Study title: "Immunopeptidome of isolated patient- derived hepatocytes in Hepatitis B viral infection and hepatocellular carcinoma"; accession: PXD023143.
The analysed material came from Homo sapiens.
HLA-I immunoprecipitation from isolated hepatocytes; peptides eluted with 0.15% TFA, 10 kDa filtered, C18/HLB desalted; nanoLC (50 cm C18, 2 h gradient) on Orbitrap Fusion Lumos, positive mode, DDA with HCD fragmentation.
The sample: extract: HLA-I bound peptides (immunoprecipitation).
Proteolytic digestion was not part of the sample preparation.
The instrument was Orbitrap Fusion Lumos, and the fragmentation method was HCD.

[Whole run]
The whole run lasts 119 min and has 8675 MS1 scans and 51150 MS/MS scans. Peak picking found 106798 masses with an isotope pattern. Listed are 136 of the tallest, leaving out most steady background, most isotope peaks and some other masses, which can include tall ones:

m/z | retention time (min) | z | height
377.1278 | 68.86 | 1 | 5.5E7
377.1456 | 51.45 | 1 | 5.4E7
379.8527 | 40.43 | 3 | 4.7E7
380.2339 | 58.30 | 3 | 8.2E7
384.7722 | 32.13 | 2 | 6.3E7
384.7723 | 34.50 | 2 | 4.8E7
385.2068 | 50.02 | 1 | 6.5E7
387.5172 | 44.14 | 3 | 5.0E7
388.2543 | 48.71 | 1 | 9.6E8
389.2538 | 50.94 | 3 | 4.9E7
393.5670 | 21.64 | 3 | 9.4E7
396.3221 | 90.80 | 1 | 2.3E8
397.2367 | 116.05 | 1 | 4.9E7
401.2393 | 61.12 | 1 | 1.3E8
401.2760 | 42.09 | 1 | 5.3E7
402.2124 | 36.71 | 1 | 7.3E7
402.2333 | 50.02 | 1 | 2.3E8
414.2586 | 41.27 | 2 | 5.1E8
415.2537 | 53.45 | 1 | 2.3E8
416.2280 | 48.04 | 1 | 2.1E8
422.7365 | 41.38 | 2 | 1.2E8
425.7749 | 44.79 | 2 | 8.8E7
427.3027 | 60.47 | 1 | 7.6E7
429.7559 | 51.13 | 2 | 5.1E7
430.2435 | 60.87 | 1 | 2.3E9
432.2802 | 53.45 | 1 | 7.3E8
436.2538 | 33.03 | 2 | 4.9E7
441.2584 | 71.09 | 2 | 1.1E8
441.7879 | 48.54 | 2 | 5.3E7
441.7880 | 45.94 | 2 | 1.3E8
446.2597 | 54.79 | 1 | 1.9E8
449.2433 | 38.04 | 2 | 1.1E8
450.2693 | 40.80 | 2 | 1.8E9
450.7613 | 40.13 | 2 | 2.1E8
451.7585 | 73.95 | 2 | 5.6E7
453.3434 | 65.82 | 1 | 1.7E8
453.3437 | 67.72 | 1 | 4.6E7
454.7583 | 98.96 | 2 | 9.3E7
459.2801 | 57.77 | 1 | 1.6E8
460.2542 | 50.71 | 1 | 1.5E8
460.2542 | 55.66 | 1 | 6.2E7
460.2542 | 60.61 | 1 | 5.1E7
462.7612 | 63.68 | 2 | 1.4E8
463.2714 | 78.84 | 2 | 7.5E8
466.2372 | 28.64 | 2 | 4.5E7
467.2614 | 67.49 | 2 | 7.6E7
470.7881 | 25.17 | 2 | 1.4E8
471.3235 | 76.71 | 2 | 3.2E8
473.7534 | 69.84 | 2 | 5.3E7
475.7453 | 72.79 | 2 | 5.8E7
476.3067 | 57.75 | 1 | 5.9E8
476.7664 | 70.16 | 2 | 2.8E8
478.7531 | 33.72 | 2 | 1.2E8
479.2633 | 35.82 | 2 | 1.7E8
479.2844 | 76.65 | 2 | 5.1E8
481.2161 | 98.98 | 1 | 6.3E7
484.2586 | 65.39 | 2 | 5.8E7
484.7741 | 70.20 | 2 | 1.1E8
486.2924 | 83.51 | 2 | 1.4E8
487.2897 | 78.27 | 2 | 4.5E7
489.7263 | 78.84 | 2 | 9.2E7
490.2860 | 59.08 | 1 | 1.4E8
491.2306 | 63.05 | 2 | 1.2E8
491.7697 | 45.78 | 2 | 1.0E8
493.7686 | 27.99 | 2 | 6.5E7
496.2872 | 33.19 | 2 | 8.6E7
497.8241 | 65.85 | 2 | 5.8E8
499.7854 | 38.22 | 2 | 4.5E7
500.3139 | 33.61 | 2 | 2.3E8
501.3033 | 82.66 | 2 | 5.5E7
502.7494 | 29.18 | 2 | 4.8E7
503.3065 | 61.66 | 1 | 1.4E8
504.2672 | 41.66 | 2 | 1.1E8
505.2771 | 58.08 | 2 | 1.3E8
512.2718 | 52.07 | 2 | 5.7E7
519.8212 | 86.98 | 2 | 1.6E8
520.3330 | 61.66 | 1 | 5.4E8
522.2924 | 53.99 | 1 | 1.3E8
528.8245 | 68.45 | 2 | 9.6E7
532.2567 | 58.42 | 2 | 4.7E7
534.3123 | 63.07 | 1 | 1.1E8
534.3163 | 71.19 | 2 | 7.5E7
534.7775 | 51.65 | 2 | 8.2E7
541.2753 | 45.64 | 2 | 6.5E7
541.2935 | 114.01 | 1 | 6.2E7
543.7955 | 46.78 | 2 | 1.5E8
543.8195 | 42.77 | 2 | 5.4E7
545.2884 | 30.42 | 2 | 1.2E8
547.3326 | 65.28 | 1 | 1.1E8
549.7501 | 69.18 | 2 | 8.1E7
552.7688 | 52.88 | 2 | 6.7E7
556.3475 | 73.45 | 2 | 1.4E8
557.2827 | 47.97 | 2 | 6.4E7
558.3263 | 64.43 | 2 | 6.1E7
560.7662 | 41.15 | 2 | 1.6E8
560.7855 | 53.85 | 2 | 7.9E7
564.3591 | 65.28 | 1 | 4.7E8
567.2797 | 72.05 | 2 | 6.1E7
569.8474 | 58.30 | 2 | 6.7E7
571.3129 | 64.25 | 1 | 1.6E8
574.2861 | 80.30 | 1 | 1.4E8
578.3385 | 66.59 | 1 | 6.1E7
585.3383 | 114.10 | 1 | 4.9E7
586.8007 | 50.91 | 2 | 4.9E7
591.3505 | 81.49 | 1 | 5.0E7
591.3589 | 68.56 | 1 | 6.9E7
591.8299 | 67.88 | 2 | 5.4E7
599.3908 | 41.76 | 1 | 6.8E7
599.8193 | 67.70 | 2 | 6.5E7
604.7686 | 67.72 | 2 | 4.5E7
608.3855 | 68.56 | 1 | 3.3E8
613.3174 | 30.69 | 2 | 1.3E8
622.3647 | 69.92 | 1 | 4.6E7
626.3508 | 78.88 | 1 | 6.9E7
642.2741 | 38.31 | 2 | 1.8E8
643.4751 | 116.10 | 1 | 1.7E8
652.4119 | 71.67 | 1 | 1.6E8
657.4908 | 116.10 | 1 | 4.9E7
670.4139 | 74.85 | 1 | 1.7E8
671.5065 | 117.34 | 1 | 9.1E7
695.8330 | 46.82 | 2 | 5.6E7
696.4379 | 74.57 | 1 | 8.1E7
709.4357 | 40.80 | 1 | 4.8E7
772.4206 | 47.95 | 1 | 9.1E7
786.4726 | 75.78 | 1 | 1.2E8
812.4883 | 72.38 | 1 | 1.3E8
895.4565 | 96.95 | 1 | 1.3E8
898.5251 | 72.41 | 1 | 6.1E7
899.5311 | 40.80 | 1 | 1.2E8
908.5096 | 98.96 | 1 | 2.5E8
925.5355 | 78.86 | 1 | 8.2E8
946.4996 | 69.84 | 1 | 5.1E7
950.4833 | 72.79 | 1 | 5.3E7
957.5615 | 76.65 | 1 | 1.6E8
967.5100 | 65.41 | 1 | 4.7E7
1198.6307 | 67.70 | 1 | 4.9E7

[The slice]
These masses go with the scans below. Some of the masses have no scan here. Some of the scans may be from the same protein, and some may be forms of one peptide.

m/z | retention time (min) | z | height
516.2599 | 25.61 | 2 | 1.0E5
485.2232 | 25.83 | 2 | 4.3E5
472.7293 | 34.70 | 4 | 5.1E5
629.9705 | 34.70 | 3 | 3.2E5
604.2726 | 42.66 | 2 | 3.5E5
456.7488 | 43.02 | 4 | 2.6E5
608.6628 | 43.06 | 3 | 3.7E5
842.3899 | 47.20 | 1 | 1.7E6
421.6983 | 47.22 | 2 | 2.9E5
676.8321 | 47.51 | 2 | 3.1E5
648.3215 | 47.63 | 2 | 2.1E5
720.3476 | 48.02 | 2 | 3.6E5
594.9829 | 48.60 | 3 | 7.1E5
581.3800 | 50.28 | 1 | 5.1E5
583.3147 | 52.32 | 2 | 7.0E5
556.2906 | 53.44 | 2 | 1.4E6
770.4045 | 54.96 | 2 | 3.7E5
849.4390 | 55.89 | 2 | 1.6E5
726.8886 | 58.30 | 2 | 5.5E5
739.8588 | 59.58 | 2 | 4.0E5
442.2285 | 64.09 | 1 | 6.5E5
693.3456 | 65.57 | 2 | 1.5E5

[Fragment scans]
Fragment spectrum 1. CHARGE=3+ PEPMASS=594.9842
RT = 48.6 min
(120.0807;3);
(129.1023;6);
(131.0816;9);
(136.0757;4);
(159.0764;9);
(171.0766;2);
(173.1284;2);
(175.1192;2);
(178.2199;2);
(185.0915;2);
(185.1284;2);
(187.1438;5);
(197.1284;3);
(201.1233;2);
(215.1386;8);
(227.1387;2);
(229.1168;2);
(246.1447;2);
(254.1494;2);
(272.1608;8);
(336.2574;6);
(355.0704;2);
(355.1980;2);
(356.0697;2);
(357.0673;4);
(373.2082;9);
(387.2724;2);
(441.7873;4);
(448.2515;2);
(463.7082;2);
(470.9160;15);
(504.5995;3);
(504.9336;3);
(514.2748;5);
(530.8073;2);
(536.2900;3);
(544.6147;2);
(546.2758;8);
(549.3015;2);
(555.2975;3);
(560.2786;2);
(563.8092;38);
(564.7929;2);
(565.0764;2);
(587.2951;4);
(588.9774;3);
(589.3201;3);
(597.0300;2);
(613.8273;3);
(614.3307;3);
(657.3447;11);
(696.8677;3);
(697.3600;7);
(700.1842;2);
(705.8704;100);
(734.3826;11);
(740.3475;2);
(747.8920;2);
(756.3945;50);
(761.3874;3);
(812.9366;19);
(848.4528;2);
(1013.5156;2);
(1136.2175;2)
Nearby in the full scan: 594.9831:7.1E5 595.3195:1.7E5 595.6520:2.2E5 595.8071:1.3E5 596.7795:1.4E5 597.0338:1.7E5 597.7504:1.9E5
Suggested sequence: SAITPSVSRTSFTSVSR (very high, 99%)
Fragment ions:
175.12 y1
448.25 y4
549.30 y5
613.83 y11++
657.34 y12++
705.87 y13++
756.39 y14++
504.60 y14+++
812.94 y15++
848.45 y16++
159.08 b2
272.16 b3
373.21 b4
696.87 y13-H2O++
697.36 y13-NH3++
254.15 b3-H2O
355.20 b4-H2O
131.08 a2
588.98 prec-H2O+++
185.09 PS internal
185.13 AI internal
187.14 IT-CO internal
197.13 IT-H2O internal
215.14 IT internal
120.08 imm. F
504.93 y14+++ isotope
614.33 y11++ isotope

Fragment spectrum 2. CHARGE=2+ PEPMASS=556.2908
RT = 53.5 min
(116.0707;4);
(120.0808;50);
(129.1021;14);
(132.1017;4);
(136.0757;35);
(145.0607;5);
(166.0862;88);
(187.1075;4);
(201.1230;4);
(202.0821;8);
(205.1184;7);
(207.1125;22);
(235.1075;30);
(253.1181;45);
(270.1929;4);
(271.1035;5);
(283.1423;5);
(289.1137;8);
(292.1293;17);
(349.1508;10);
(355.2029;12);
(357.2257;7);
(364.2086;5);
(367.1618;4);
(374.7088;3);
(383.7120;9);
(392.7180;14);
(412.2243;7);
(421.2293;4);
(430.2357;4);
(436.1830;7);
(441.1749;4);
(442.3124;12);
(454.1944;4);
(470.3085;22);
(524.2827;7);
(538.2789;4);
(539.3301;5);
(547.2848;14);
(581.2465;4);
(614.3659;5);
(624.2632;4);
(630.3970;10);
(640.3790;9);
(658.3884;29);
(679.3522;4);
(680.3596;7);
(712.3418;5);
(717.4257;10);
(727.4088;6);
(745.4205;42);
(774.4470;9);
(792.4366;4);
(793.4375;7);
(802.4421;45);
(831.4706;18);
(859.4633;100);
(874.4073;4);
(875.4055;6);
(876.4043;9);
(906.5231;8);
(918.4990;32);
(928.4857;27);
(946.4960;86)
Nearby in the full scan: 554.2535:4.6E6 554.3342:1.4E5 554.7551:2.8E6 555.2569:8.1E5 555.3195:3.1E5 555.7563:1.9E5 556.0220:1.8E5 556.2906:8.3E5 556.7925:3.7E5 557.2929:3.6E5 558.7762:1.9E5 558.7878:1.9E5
Suggested sequence: RISISTSGGSF (very high, 99%)
Fragment ions:
166.09 y1
253.12 y2
367.16 y4
454.19 y5
270.19 b2
357.23 b3
470.31 b4
658.39 b6
745.42 b7
802.44 b8
859.46 b9
430.24 b9++
946.50 b10
235.11 y2-H2O
292.13 y3-H2O
349.15 y4-H2O
436.18 y5-H2O
624.26 y7-H2O
539.33 b5-H2O
640.38 b6-H2O
727.41 b7-H2O
364.21 b7-H2O++
392.72 b8-H2O++
421.23 b9-H2O++
928.49 b10-H2O
442.31 a4
630.40 a6
717.43 a7
774.45 a8
831.47 a9
918.50 a10
547.28 prec-H2O++
145.06 SG internal
201.12 IS internal
202.08 SGG internal
289.11 SGGS internal
120.08 imm. F

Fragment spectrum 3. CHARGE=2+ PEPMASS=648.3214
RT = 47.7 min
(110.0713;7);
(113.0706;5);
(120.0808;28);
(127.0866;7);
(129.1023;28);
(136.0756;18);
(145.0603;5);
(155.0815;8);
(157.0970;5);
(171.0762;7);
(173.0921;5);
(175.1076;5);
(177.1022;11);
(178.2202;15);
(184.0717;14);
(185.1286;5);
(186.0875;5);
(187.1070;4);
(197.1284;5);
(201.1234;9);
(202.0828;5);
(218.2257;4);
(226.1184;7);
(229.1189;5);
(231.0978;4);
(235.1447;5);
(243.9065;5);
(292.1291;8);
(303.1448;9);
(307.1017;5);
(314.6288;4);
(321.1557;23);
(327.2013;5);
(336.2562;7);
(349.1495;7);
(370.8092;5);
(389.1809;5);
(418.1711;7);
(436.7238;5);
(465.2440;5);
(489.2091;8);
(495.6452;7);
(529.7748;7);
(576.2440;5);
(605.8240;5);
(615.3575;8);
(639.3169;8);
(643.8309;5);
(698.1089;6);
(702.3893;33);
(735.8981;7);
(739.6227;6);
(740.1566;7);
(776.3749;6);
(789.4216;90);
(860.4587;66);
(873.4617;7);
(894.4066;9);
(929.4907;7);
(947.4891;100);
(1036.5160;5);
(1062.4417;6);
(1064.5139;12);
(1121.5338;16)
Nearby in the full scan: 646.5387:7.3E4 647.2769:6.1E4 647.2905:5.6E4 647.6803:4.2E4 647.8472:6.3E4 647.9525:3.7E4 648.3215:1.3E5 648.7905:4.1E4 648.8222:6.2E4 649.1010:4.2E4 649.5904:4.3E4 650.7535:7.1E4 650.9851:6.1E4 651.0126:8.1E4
Suggested sequence: GSGFSASSGRGLGVG (very high, 99%)
Fragment ions:
175.11 y2
615.36 y7
702.39 y8
789.42 y9
860.46 y10
947.49 y11
145.06 b2
202.08 b3
349.15 b4
894.41 b10
1064.51 b12
1121.53 b13
157.10 y2-H2O
327.20 y4-H2O
465.24 y11-H2O++
184.07 b3-H2O
418.17 b5-H2O
489.21 b6-H2O
576.24 b7-H2O
321.16 a4
1036.52 a12
639.32 prec-H2O++
292.13 SGF internal
120.08 imm. F

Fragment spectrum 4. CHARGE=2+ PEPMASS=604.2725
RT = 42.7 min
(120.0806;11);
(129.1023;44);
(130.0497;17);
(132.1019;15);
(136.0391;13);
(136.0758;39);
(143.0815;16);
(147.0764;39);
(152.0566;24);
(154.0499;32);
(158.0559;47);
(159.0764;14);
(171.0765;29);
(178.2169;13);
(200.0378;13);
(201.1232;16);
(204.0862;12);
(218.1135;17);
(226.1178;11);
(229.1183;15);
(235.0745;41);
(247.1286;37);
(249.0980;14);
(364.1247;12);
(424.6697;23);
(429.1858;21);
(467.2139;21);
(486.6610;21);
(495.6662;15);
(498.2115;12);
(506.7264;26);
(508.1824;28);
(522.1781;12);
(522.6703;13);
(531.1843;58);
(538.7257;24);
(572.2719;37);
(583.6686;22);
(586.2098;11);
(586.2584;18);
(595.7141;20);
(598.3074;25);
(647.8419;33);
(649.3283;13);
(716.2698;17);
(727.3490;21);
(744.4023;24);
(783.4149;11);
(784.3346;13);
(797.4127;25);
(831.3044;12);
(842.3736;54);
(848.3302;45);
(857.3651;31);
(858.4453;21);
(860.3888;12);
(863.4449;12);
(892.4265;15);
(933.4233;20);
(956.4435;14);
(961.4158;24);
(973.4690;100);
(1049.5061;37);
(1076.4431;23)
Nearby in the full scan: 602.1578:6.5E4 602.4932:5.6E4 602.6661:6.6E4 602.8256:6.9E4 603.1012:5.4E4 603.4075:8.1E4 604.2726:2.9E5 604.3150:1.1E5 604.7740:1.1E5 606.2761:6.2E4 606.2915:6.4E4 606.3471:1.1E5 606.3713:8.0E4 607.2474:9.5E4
Suggested sequence: SM[Oxidation]DNNRNLDL (very high, 99%)
Fragment ions:
132.10 y1
247.13 y2
744.40 y6
858.45 y7
973.47 y8
235.07 b2
848.33 b7
424.67 b7++
961.42 b8
1076.44 b9
538.73 b9++
229.12 y2-H2O
956.44 y8-NH3
171.08 b2-CH4SO
784.33 b7-CH4SO
831.30 b7-NH3
933.42 a8
572.27 prec-CH4SO++

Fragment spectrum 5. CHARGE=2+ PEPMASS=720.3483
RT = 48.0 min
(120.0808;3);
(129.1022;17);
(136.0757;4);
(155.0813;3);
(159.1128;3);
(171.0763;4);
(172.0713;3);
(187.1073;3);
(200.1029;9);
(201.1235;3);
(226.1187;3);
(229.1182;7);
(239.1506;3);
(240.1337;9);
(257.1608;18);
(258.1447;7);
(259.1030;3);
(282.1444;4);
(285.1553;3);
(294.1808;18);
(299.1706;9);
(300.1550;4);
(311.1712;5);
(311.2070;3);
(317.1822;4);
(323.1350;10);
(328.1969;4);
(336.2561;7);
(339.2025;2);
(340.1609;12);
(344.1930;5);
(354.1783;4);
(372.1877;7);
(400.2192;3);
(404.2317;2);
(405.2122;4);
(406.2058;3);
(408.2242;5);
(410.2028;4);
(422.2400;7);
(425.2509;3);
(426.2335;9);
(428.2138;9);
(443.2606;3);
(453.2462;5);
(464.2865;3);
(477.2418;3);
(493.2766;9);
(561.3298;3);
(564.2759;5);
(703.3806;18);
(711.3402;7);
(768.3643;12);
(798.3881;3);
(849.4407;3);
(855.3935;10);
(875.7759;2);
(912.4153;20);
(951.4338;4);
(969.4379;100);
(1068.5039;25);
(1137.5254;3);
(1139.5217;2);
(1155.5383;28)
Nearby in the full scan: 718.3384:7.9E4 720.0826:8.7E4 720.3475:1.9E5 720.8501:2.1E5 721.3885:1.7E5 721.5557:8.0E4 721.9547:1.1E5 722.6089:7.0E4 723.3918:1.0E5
Suggested sequence: GGGLSVGGSGFSASSGR (very high, 99%)
Fragment ions:
406.21 y4
477.24 y5
564.28 y6
711.34 y7
768.36 y8
855.39 y9
912.42 y10
969.44 y11
1068.50 y12
1155.54 y13
172.07 b3
285.16 b4
372.19 b5
951.43 y11-H2O
1137.53 y13-H2O
354.18 b5-H2O
453.25 b6-H2O
257.16 a4
344.19 a5
159.11 SV-CO internal
187.11 SV internal
201.12 LS internal
240.13 GLS-H2O internal
258.14 GLS internal
259.10 GGSG internal
120.08 imm. F

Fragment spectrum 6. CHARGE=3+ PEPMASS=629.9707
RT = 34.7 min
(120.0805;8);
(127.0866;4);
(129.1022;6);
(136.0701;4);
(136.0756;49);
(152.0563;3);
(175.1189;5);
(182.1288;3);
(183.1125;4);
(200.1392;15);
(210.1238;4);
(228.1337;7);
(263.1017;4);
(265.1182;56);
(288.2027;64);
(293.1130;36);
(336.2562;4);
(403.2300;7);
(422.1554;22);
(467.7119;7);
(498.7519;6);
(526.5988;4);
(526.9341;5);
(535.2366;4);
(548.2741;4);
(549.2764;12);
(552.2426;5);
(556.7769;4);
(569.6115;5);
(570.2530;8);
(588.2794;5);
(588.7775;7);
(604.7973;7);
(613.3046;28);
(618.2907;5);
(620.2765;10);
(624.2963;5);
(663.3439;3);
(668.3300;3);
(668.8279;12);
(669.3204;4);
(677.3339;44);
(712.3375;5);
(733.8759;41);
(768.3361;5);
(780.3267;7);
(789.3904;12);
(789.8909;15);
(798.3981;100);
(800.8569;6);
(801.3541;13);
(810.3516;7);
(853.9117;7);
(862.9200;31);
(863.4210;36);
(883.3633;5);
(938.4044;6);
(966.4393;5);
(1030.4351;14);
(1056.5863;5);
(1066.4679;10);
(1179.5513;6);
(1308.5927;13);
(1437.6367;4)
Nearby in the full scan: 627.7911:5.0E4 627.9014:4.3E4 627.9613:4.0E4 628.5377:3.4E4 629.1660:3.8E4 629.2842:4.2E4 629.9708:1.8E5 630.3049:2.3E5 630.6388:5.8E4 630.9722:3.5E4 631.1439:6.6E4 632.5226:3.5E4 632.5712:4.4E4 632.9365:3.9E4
Suggested sequence: YEELQQTAGRHGDDLR (very high, 99%)
Fragment ions:
175.12 y1
288.20 y2
403.23 y3
712.34 y6
498.75 y9++
549.28 y10++
613.30 y11++
677.33 y12++
733.88 y13++
798.40 y14++
862.92 y15++
293.11 b2
422.16 b3
535.24 b4
800.86 b14++
604.80 y11-NH3++
668.33 y12-H2O++
789.39 y14-H2O++
789.89 y14-NH3++
853.91 y15-H2O++
265.12 a2
624.30 prec-NH3+++
136.08 imm. Y
863.42 y15++ isotope

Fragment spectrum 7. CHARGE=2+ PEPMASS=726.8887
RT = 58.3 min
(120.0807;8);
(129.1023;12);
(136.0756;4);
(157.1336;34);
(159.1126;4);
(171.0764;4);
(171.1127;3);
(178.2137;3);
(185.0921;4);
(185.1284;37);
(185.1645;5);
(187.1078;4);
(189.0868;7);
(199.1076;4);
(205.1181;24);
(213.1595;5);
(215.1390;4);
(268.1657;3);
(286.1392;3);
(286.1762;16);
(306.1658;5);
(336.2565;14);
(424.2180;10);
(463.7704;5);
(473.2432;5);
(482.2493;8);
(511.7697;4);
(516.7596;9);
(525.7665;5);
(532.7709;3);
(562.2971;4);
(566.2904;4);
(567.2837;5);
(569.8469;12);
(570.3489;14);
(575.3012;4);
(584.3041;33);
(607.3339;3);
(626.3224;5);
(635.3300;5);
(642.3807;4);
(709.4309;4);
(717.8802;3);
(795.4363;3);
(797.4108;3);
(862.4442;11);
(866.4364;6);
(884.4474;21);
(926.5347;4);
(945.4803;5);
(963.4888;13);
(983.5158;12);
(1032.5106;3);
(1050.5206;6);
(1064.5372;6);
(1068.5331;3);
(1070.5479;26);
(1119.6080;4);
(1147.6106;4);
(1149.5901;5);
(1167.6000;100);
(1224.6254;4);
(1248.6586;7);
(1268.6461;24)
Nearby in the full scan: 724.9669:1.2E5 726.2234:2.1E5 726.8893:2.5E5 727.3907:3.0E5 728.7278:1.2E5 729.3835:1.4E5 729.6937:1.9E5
Suggested sequence: AITPSVSRTSFTSV (very high, 99%)
Fragment ions:
205.12 y2
306.17 y3
797.41 y7
884.45 y8
983.52 y9
1070.55 y10
1167.60 y11
584.30 y11++
1268.65 y12
185.13 b2
286.18 b3
1147.61 b11
1248.66 b12
187.11 y2-H2O
866.44 y8-H2O
1149.59 y11-H2O
575.30 y11-H2O++
268.17 b3-H2O
795.44 b8-NH3
157.13 a2
1119.61 a11
717.88 prec-H2O++
171.08 TS-H2O internal
171.11 TP-CO internal
185.09 PS internal
189.09 TS internal
199.11 TP internal
215.14 IT internal
286.14 TPS internal
120.08 imm. F

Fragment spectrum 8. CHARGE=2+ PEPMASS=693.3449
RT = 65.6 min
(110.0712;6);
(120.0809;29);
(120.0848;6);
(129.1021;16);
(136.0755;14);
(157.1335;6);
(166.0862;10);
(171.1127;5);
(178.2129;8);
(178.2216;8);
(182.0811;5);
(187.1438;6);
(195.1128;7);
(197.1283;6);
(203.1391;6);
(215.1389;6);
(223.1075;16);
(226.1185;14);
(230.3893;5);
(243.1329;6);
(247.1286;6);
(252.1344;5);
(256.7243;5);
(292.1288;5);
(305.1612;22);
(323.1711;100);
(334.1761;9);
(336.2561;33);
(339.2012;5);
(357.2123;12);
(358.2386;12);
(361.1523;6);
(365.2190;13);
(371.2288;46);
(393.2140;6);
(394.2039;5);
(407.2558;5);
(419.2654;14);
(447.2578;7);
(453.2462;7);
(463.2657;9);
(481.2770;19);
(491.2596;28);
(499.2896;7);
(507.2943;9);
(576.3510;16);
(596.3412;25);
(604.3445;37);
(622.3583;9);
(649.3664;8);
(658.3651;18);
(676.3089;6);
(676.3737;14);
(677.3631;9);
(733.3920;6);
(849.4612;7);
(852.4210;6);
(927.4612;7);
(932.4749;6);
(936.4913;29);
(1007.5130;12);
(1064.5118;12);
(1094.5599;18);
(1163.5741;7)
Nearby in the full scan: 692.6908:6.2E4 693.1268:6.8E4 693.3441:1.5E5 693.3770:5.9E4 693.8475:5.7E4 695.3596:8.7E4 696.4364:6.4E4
Suggested sequence: SGFSASSGRGLGVGF (very high, 99%)
Fragment ions:
166.09 y1
223.11 y2
849.46 y9
936.49 y10
1094.56 y12
292.13 b3
1064.51 b12
1163.57 b13
361.15 b4-H2O
120.08 imm. F

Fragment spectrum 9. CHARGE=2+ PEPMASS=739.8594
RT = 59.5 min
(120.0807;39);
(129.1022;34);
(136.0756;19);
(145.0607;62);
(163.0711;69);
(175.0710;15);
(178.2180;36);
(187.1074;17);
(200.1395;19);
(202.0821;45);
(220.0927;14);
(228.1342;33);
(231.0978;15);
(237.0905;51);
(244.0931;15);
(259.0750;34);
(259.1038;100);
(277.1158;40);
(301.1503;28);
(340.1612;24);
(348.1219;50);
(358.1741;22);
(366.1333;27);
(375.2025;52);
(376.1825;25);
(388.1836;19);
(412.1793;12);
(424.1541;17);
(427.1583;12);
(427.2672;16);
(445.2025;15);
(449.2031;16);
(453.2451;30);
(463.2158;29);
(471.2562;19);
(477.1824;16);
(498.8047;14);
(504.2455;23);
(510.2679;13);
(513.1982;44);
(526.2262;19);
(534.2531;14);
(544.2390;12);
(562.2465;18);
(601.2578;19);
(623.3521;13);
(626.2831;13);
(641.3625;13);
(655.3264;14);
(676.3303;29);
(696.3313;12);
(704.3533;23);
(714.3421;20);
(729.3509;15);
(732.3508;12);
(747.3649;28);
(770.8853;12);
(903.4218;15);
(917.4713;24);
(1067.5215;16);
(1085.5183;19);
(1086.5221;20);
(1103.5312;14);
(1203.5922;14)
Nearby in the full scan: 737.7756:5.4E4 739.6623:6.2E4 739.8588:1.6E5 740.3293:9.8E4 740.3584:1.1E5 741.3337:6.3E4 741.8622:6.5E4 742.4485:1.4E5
Suggested sequence: SSSSGGVGLGGGLSVGGSG (very high, 99%)
Fragment ions:
163.07 y2
220.09 y3
277.12 y4
376.18 y5
463.22 y6
747.36 y10
917.47 y12
175.07 b2
562.25 b7
732.35 b9
903.42 b12
1103.53 b14
145.06 y2-H2O
202.08 y3-H2O
259.10 y4-H2O
358.17 y5-H2O
445.20 y6-H2O
729.35 y10-H2O
244.09 b3-H2O
544.24 b7-H2O
601.26 b8-H2O
714.34 b9-H2O
1085.52 b14-H2O
534.25 a7
704.35 a9
187.11 SV internal
228.13 GLG internal
301.15 SGGV internal
1086.52 b14-H2O isotope

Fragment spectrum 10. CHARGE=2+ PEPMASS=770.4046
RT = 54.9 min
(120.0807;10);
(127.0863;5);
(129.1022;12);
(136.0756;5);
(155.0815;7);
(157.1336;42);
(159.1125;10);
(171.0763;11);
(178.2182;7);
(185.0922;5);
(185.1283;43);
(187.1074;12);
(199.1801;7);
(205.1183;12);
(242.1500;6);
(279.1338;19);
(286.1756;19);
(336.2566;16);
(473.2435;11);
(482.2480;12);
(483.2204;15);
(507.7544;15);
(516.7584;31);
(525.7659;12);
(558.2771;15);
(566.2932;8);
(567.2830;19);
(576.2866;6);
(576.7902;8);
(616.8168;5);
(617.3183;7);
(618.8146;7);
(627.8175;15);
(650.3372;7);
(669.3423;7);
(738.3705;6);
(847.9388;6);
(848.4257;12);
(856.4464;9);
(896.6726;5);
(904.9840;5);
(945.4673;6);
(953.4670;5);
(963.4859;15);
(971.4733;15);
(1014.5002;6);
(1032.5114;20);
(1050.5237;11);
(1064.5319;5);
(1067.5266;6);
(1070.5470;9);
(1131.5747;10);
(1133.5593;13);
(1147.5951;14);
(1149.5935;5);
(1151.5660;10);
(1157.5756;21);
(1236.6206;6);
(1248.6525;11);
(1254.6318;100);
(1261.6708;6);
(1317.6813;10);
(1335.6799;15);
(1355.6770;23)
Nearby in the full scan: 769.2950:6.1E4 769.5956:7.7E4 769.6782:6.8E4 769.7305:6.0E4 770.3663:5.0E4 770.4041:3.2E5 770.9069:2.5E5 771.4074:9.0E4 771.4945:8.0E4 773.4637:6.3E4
Relative to scan 7, this peptide measures about 87.03 Da heavier. Recurring here: that scan's b2, b3, b11 and b12. Shifted by that mass, divided by the ion's charge: scan 7's y8 to 971.47 (y9 here), y9 to 1070.55 (y10 here), y10 to 1157.58 (y11 here), y11 to 1254.63 (y12 here), y11++ to 627.82 (y12++ here).
Suggested sequence: AITPSVSRTSFTSVS (very high, 99%)
Fragment ions:
205.12 y2
971.47 y9
1070.55 y10
1157.58 y11
1254.63 y12
627.82 y12++
1355.68 y13
185.13 b2
286.18 b3
1147.60 b11
1248.65 b12
1335.68 b13
187.11 y2-H2O
953.47 y9-H2O
1236.62 y12-H2O
618.81 y12-H2O++
669.34 y13-H2O++
1317.68 b13-H2O
157.13 a2
185.09 PS internal
120.08 imm. F

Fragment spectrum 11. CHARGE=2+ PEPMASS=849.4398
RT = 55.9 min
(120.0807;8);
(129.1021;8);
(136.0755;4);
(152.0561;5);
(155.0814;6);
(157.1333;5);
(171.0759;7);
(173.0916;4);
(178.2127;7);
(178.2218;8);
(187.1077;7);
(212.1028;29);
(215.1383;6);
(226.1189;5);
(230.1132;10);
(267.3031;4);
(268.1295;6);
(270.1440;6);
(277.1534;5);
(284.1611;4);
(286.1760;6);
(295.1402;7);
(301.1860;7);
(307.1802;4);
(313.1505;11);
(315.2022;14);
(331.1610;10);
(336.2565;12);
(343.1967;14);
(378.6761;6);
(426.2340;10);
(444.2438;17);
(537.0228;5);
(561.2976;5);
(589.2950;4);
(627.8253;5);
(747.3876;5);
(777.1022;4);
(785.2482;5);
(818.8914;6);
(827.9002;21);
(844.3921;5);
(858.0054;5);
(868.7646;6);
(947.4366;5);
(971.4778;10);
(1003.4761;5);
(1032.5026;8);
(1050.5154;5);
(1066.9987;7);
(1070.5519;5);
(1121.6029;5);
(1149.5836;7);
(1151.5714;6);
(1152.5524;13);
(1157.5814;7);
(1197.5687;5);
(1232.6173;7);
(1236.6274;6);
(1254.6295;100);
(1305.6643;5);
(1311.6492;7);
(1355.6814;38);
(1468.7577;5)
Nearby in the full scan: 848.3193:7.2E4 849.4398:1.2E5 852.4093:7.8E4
Relative to scan 10, the neutral mass is about 158.07 Da heavier. Recurring here: that scan's y9, y10, y11, y12, y12++ and y13. Moved by the same mass: scan 10's b2 to 343.20 (b4 here), b3 to 444.24 (b5 here), b11 to 1305.66 (b13 here).
Suggested sequence: ASAITPSVSRTSFTSVS (very high, 99%)
Fragment ions:
971.48 y9
1070.55 y10
1157.58 y11
1254.63 y12
627.83 y12++
1355.68 y13
1468.76 y14
230.11 b3
343.20 b4
444.24 b5
1305.66 b13
747.39 b15++
187.11 y2-H2O
1236.63 y12-H2O
212.10 b3-H2O
426.23 b5-H2O
315.20 a4
215.14 IT internal
284.16 PSV internal
286.18 AIT internal
120.08 imm. F

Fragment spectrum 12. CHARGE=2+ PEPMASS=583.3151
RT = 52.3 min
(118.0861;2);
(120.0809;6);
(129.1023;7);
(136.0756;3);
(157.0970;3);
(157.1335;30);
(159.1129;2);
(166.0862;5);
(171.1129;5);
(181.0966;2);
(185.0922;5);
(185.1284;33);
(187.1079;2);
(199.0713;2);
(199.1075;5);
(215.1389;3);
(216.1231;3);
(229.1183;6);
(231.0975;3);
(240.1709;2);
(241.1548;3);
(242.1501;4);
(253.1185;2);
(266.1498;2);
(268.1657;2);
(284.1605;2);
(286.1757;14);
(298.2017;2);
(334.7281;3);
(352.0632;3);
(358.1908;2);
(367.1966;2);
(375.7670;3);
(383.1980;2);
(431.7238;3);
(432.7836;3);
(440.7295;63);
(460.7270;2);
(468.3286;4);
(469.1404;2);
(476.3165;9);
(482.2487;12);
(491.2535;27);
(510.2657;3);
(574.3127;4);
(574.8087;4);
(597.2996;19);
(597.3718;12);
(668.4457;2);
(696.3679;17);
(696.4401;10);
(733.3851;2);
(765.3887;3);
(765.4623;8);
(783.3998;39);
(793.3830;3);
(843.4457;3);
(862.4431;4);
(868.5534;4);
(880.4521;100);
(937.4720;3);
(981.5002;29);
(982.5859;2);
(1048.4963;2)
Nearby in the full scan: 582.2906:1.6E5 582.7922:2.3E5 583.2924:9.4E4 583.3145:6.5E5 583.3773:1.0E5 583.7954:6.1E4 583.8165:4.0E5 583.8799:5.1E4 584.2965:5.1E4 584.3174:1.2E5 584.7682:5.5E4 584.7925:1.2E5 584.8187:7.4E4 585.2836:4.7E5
Relative to scan 7, the neutral mass is about 287.15 Da lighter. Recurring here: that scan's b2 and b3. Moved by the same mass: scan 7's y7 to 510.27 (y4 here), y8 to 597.30 (y5 here), y9 to 696.37 (y6 here), y10 to 783.40 (y7 here), y11 to 880.45 (y8 here).
Suggested sequence: AITPSVSRTSF (very high, 99%)
Fragment ions:
166.09 y1
253.12 y2
510.27 y4
597.30 y5
696.37 y6
783.40 y7
880.45 y8
440.73 y8++
981.50 y9
491.25 y9++
185.13 b2
286.18 b3
765.39 y7-H2O
383.20 y7-H2O++
862.44 y8-H2O
431.72 y8-H2O++
482.25 y9-H2O++
268.17 b3-H2O
157.13 a2
574.31 prec-H2O++
157.10 PS-CO internal
159.11 SV-CO internal
171.11 TP-CO internal
181.10 TP-H2O internal
185.09 PS internal
187.11 SV internal
199.11 TP internal
215.14 IT internal
266.15 PSV-H2O internal
284.16 PSV internal
120.08 imm. F

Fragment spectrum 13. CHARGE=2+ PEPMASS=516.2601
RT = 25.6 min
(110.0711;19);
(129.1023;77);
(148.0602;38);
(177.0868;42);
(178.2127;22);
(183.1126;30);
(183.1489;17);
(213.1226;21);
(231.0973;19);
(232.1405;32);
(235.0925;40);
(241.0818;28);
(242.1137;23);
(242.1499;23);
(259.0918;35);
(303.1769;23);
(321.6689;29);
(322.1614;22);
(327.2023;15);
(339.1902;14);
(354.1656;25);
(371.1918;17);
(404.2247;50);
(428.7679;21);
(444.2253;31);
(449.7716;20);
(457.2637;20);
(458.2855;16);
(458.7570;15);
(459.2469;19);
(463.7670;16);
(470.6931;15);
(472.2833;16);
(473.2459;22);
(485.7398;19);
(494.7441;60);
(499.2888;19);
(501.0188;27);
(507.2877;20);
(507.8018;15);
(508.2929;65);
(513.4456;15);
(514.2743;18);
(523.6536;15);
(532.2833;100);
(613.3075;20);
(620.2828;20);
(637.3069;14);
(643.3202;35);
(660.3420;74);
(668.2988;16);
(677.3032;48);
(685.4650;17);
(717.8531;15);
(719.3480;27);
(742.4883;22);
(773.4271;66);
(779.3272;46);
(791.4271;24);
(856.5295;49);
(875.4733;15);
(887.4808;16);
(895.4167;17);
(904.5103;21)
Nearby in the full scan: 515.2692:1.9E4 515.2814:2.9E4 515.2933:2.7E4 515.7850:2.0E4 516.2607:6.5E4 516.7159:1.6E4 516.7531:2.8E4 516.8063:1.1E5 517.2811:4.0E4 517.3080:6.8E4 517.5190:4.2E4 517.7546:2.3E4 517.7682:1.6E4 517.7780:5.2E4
Suggested sequence: EELQQTAGR (very high, 99%)
Fragment ions:
232.14 y2
303.18 y3
404.22 y4
532.28 y5
660.34 y6
773.43 y7
259.09 b2
514.27 y5-H2O
643.32 y6-NH3
321.67 y6-H2O++
322.16 y6-NH3++
241.08 b2-H2O
354.17 b3-H2O
231.10 a2
371.19 ELQ internal
Further peaks fit a co-eluting peptide: KLKTITGNSA, charge 2, m/z 516.81; its peaks: y2 177.09, b6 685.47, y8 791.43, b8 856.53, y9 904.51

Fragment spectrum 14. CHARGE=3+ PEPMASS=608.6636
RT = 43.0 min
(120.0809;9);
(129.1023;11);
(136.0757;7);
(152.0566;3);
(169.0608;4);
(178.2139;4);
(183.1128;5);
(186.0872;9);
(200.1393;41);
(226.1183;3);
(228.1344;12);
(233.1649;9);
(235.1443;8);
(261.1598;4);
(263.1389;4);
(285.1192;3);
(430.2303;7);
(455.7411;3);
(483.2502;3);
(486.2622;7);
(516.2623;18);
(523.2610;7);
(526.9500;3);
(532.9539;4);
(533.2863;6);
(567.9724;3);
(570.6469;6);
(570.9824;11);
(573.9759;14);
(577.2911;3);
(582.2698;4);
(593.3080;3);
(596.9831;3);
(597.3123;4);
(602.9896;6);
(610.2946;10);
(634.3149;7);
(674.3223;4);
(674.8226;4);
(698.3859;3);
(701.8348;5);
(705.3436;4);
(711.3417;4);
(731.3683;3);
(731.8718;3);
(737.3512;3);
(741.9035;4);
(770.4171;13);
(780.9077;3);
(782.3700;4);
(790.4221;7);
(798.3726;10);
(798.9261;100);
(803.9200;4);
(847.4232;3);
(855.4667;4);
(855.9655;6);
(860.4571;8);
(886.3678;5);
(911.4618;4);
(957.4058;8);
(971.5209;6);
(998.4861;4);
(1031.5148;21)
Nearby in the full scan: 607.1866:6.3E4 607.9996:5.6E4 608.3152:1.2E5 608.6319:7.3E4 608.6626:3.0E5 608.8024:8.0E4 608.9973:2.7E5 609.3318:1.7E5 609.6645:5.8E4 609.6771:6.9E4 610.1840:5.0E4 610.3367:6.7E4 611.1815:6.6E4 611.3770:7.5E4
Suggested sequence: NLGGSKRISISTSGGSFR (very high, 99%)
Fragment ions:
523.26 y5
610.29 y6
711.34 y7
798.37 y8
911.46 y9
998.49 y10
698.39 y13++
741.90 y14++
770.42 y15++
798.93 y16++
532.95 y16+++
855.47 y17++
570.65 y17+++
228.13 b2
200.14 a2
602.99 prec-NH3+++
120.08 imm. F
533.29 y16+++ isotope
570.98 y17+++ isotope
855.97 y17++ isotope

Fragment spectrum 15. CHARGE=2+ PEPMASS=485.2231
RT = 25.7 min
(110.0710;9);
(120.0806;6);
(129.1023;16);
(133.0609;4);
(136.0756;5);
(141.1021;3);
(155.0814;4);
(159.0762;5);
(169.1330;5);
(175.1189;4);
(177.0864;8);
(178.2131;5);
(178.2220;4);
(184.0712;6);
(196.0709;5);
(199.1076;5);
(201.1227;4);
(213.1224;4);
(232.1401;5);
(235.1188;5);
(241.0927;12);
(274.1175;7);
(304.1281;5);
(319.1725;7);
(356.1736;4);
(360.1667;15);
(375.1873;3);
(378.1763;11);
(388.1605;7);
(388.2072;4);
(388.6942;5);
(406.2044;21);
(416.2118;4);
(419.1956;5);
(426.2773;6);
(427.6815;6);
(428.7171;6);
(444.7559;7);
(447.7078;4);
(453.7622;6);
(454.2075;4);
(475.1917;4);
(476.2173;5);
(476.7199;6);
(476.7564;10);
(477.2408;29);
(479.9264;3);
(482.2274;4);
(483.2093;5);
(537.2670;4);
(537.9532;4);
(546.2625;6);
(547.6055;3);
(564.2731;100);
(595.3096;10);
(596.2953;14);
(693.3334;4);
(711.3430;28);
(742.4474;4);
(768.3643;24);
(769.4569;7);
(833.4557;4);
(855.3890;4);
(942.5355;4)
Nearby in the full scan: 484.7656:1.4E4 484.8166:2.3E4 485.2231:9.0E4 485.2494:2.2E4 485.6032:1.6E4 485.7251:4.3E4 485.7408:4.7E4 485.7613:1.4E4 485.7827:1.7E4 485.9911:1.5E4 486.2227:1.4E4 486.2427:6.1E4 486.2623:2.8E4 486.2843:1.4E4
Compared with scan 5, this peptide measures about 470.25 Da lighter. The peaks in common include scan 5's y4, y5, y6, y7, y8 and y9.
Suggested sequence: GGSGFSASSGR (very high, 99%)
Fragment ions:
175.12 y1
232.14 y2
319.17 y3
406.20 y4
477.24 y5
564.27 y6
711.34 y7
356.17 y7++
768.36 y8
855.39 y9
546.26 y6-H2O
693.33 y7-H2O
419.20 y9-H2O++
447.71 y10-H2O++
184.07 b3-H2O
241.09 b4-H2O
388.16 b5-H2O
475.19 b6-H2O
476.22 prec-H2O++
159.08 SA internal
120.08 imm. F
476.72 prec-H2O++ isotope

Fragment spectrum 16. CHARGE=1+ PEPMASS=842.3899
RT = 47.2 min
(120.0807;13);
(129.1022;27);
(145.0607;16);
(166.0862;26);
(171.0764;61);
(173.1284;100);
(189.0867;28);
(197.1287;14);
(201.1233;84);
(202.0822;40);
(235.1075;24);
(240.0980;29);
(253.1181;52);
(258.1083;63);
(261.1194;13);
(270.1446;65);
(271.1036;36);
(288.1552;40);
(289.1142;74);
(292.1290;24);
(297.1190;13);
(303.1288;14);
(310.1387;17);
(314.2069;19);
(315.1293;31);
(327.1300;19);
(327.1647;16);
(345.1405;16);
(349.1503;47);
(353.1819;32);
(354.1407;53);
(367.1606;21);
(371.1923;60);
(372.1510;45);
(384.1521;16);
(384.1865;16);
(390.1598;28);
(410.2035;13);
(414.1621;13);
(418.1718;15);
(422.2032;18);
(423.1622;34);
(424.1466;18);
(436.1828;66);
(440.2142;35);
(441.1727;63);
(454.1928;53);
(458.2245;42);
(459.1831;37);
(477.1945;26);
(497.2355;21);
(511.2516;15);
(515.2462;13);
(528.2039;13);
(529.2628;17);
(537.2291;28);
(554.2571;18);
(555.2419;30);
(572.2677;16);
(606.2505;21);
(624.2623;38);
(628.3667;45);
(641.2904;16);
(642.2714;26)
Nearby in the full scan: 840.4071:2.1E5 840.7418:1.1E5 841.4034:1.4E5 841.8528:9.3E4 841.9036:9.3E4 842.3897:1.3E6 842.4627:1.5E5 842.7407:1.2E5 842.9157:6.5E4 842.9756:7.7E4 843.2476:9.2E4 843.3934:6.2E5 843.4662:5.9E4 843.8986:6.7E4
Relative to scan 2, the neutral mass is about 269.18 Da lighter. Recurring here: that scan's y1, y2, y4 and y5. Shifted by that mass: scan 2's b4 to 201.12 (b2 here).
Suggested sequence: SISTSGGSF (very high, 99%)
Fragment ions:
166.09 y1
253.12 y2
310.14 y3
367.16 y4
454.19 y5
555.24 y6
642.27 y7
201.12 b2
288.16 b3
235.11 y2-H2O
292.13 y3-H2O
349.15 y4-H2O
436.18 y5-H2O
537.23 y6-H2O
624.26 y7-H2O
371.19 b4-H2O
458.22 b5-H2O
515.25 b6-H2O
572.27 b7-H2O
173.13 a2
202.08 SGG internal
289.11 SGGS internal
303.13 TSGG internal
120.08 imm. F

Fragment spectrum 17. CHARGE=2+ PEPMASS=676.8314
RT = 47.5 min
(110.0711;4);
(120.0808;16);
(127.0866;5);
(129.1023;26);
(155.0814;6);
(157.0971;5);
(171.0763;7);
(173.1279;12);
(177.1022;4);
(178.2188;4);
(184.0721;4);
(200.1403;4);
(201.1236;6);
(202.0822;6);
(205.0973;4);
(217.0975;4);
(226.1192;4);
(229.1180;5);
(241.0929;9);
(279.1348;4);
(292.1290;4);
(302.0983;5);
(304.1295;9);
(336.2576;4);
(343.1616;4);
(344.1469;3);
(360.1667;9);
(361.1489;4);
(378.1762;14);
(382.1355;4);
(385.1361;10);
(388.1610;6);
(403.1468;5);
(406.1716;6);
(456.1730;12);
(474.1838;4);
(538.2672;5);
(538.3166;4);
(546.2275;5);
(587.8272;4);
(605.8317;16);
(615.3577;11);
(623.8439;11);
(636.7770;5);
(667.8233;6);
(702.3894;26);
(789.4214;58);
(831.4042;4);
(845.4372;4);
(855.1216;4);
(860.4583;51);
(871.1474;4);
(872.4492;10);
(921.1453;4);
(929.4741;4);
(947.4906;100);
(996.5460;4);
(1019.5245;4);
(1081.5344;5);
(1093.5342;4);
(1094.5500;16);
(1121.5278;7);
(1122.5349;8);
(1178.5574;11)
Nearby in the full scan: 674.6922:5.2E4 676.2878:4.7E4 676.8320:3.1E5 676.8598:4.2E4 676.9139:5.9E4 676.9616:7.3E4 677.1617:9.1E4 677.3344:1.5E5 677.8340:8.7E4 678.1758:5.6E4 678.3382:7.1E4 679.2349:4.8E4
Against scan 3, the neutral mass is about 57.02 Da heavier. Shared peaks include scan 3's y7, y8, y9, y10 and y11. Moved by the same mass: scan 3's b2 to 202.08 (b3 here), b4 to 406.17 (b5 here), b12 to 1121.53 (b13 here), b13 to 1178.56 (b14 here).
Suggested sequence: GGSGFSASSGRGLGVG (very high, 99%)
Fragment ions:
615.36 y7
702.39 y8
789.42 y9
860.46 y10
947.49 y11
1094.55 y12
202.08 b3
406.17 b5
1121.53 b13
1178.56 b14
157.10 y2-H2O
929.47 y11-H2O
184.07 b3-H2O
241.09 b4-H2O
388.16 b5-H2O
546.23 b7-H2O
378.18 a5
1093.53 a13
667.82 prec-H2O++
177.10 GF-CO internal
205.10 GF internal
292.13 SGF internal
120.08 imm. F
1122.53 b13 isotope

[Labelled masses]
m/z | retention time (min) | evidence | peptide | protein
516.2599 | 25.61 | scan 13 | EELQQTAGR | KRT5 (or a close relative), a contaminant
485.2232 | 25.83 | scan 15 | GGSGFSASSGR | KRT5 (or a close relative), a contaminant
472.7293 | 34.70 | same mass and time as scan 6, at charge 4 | YEELQQTAGRHGDDLR | KRT5 (or a close relative), a contaminant
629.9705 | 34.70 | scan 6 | YEELQQTAGRHGDDLR | KRT5 (or a close relative), a contaminant
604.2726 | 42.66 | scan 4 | SM[Oxidation]DNNRNLDL | KRT5 (or a close relative), a contaminant
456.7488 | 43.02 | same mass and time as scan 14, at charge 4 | NLGGSKRISISTSGGSFR | KRT5 (or a close relative), a contaminant
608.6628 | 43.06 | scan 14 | NLGGSKRISISTSGGSFR | KRT5 (or a close relative), a contaminant
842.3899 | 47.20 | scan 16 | SISTSGGSF | KRT5 (or a close relative), a contaminant
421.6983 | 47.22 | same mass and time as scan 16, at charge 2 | SISTSGGSF | KRT5 (or a close relative), a contaminant
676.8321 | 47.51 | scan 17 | GGSGFSASSGRGLGVG | KRT5 (or a close relative), a contaminant
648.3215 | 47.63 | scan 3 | GSGFSASSGRGLGVG | KRT5 (or a close relative), a contaminant
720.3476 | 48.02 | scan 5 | GGGLSVGGSGFSASSGR | KRT5 (or a close relative), a contaminant
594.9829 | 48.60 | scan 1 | SAITPSVSRTSFTSVSR | KRT5 (or a close relative), a contaminant
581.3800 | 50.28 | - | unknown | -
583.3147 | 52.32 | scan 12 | AITPSVSRTSF | KRT5 (or a close relative), a contaminant
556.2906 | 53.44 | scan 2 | RISISTSGGSF | KRT5 (or a close relative), a contaminant
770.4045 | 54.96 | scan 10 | AITPSVSRTSFTSVS | KRT5 (or a close relative), a contaminant
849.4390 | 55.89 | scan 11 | ASAITPSVSRTSFTSVS | KRT5 (or a close relative), a contaminant
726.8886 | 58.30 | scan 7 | AITPSVSRTSFTSV | KRT5 (or a close relative), a contaminant
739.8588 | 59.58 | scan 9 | SSSSGGVGLGGGLSVGGSG | KRT5 (or a close relative), a contaminant
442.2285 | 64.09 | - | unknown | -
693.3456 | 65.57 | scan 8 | SGFSASSGRGLGVGF | KRT5 (or a close relative), a contaminant

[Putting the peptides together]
- Scans 1, 2, 3, 4, 5, 6, 7, 8, 9, 10, 11, 12, 13, 14, 15, 16 and 17: 17 peptides of Keratin, type II cytoskeletal 5 (KRT5, P13647), a common contaminant. These scans cover residues 20-37, 67-84, 326-335, 365-380 and 534-565 of its 590 residues. 1 of the peptides could also come from a close relative.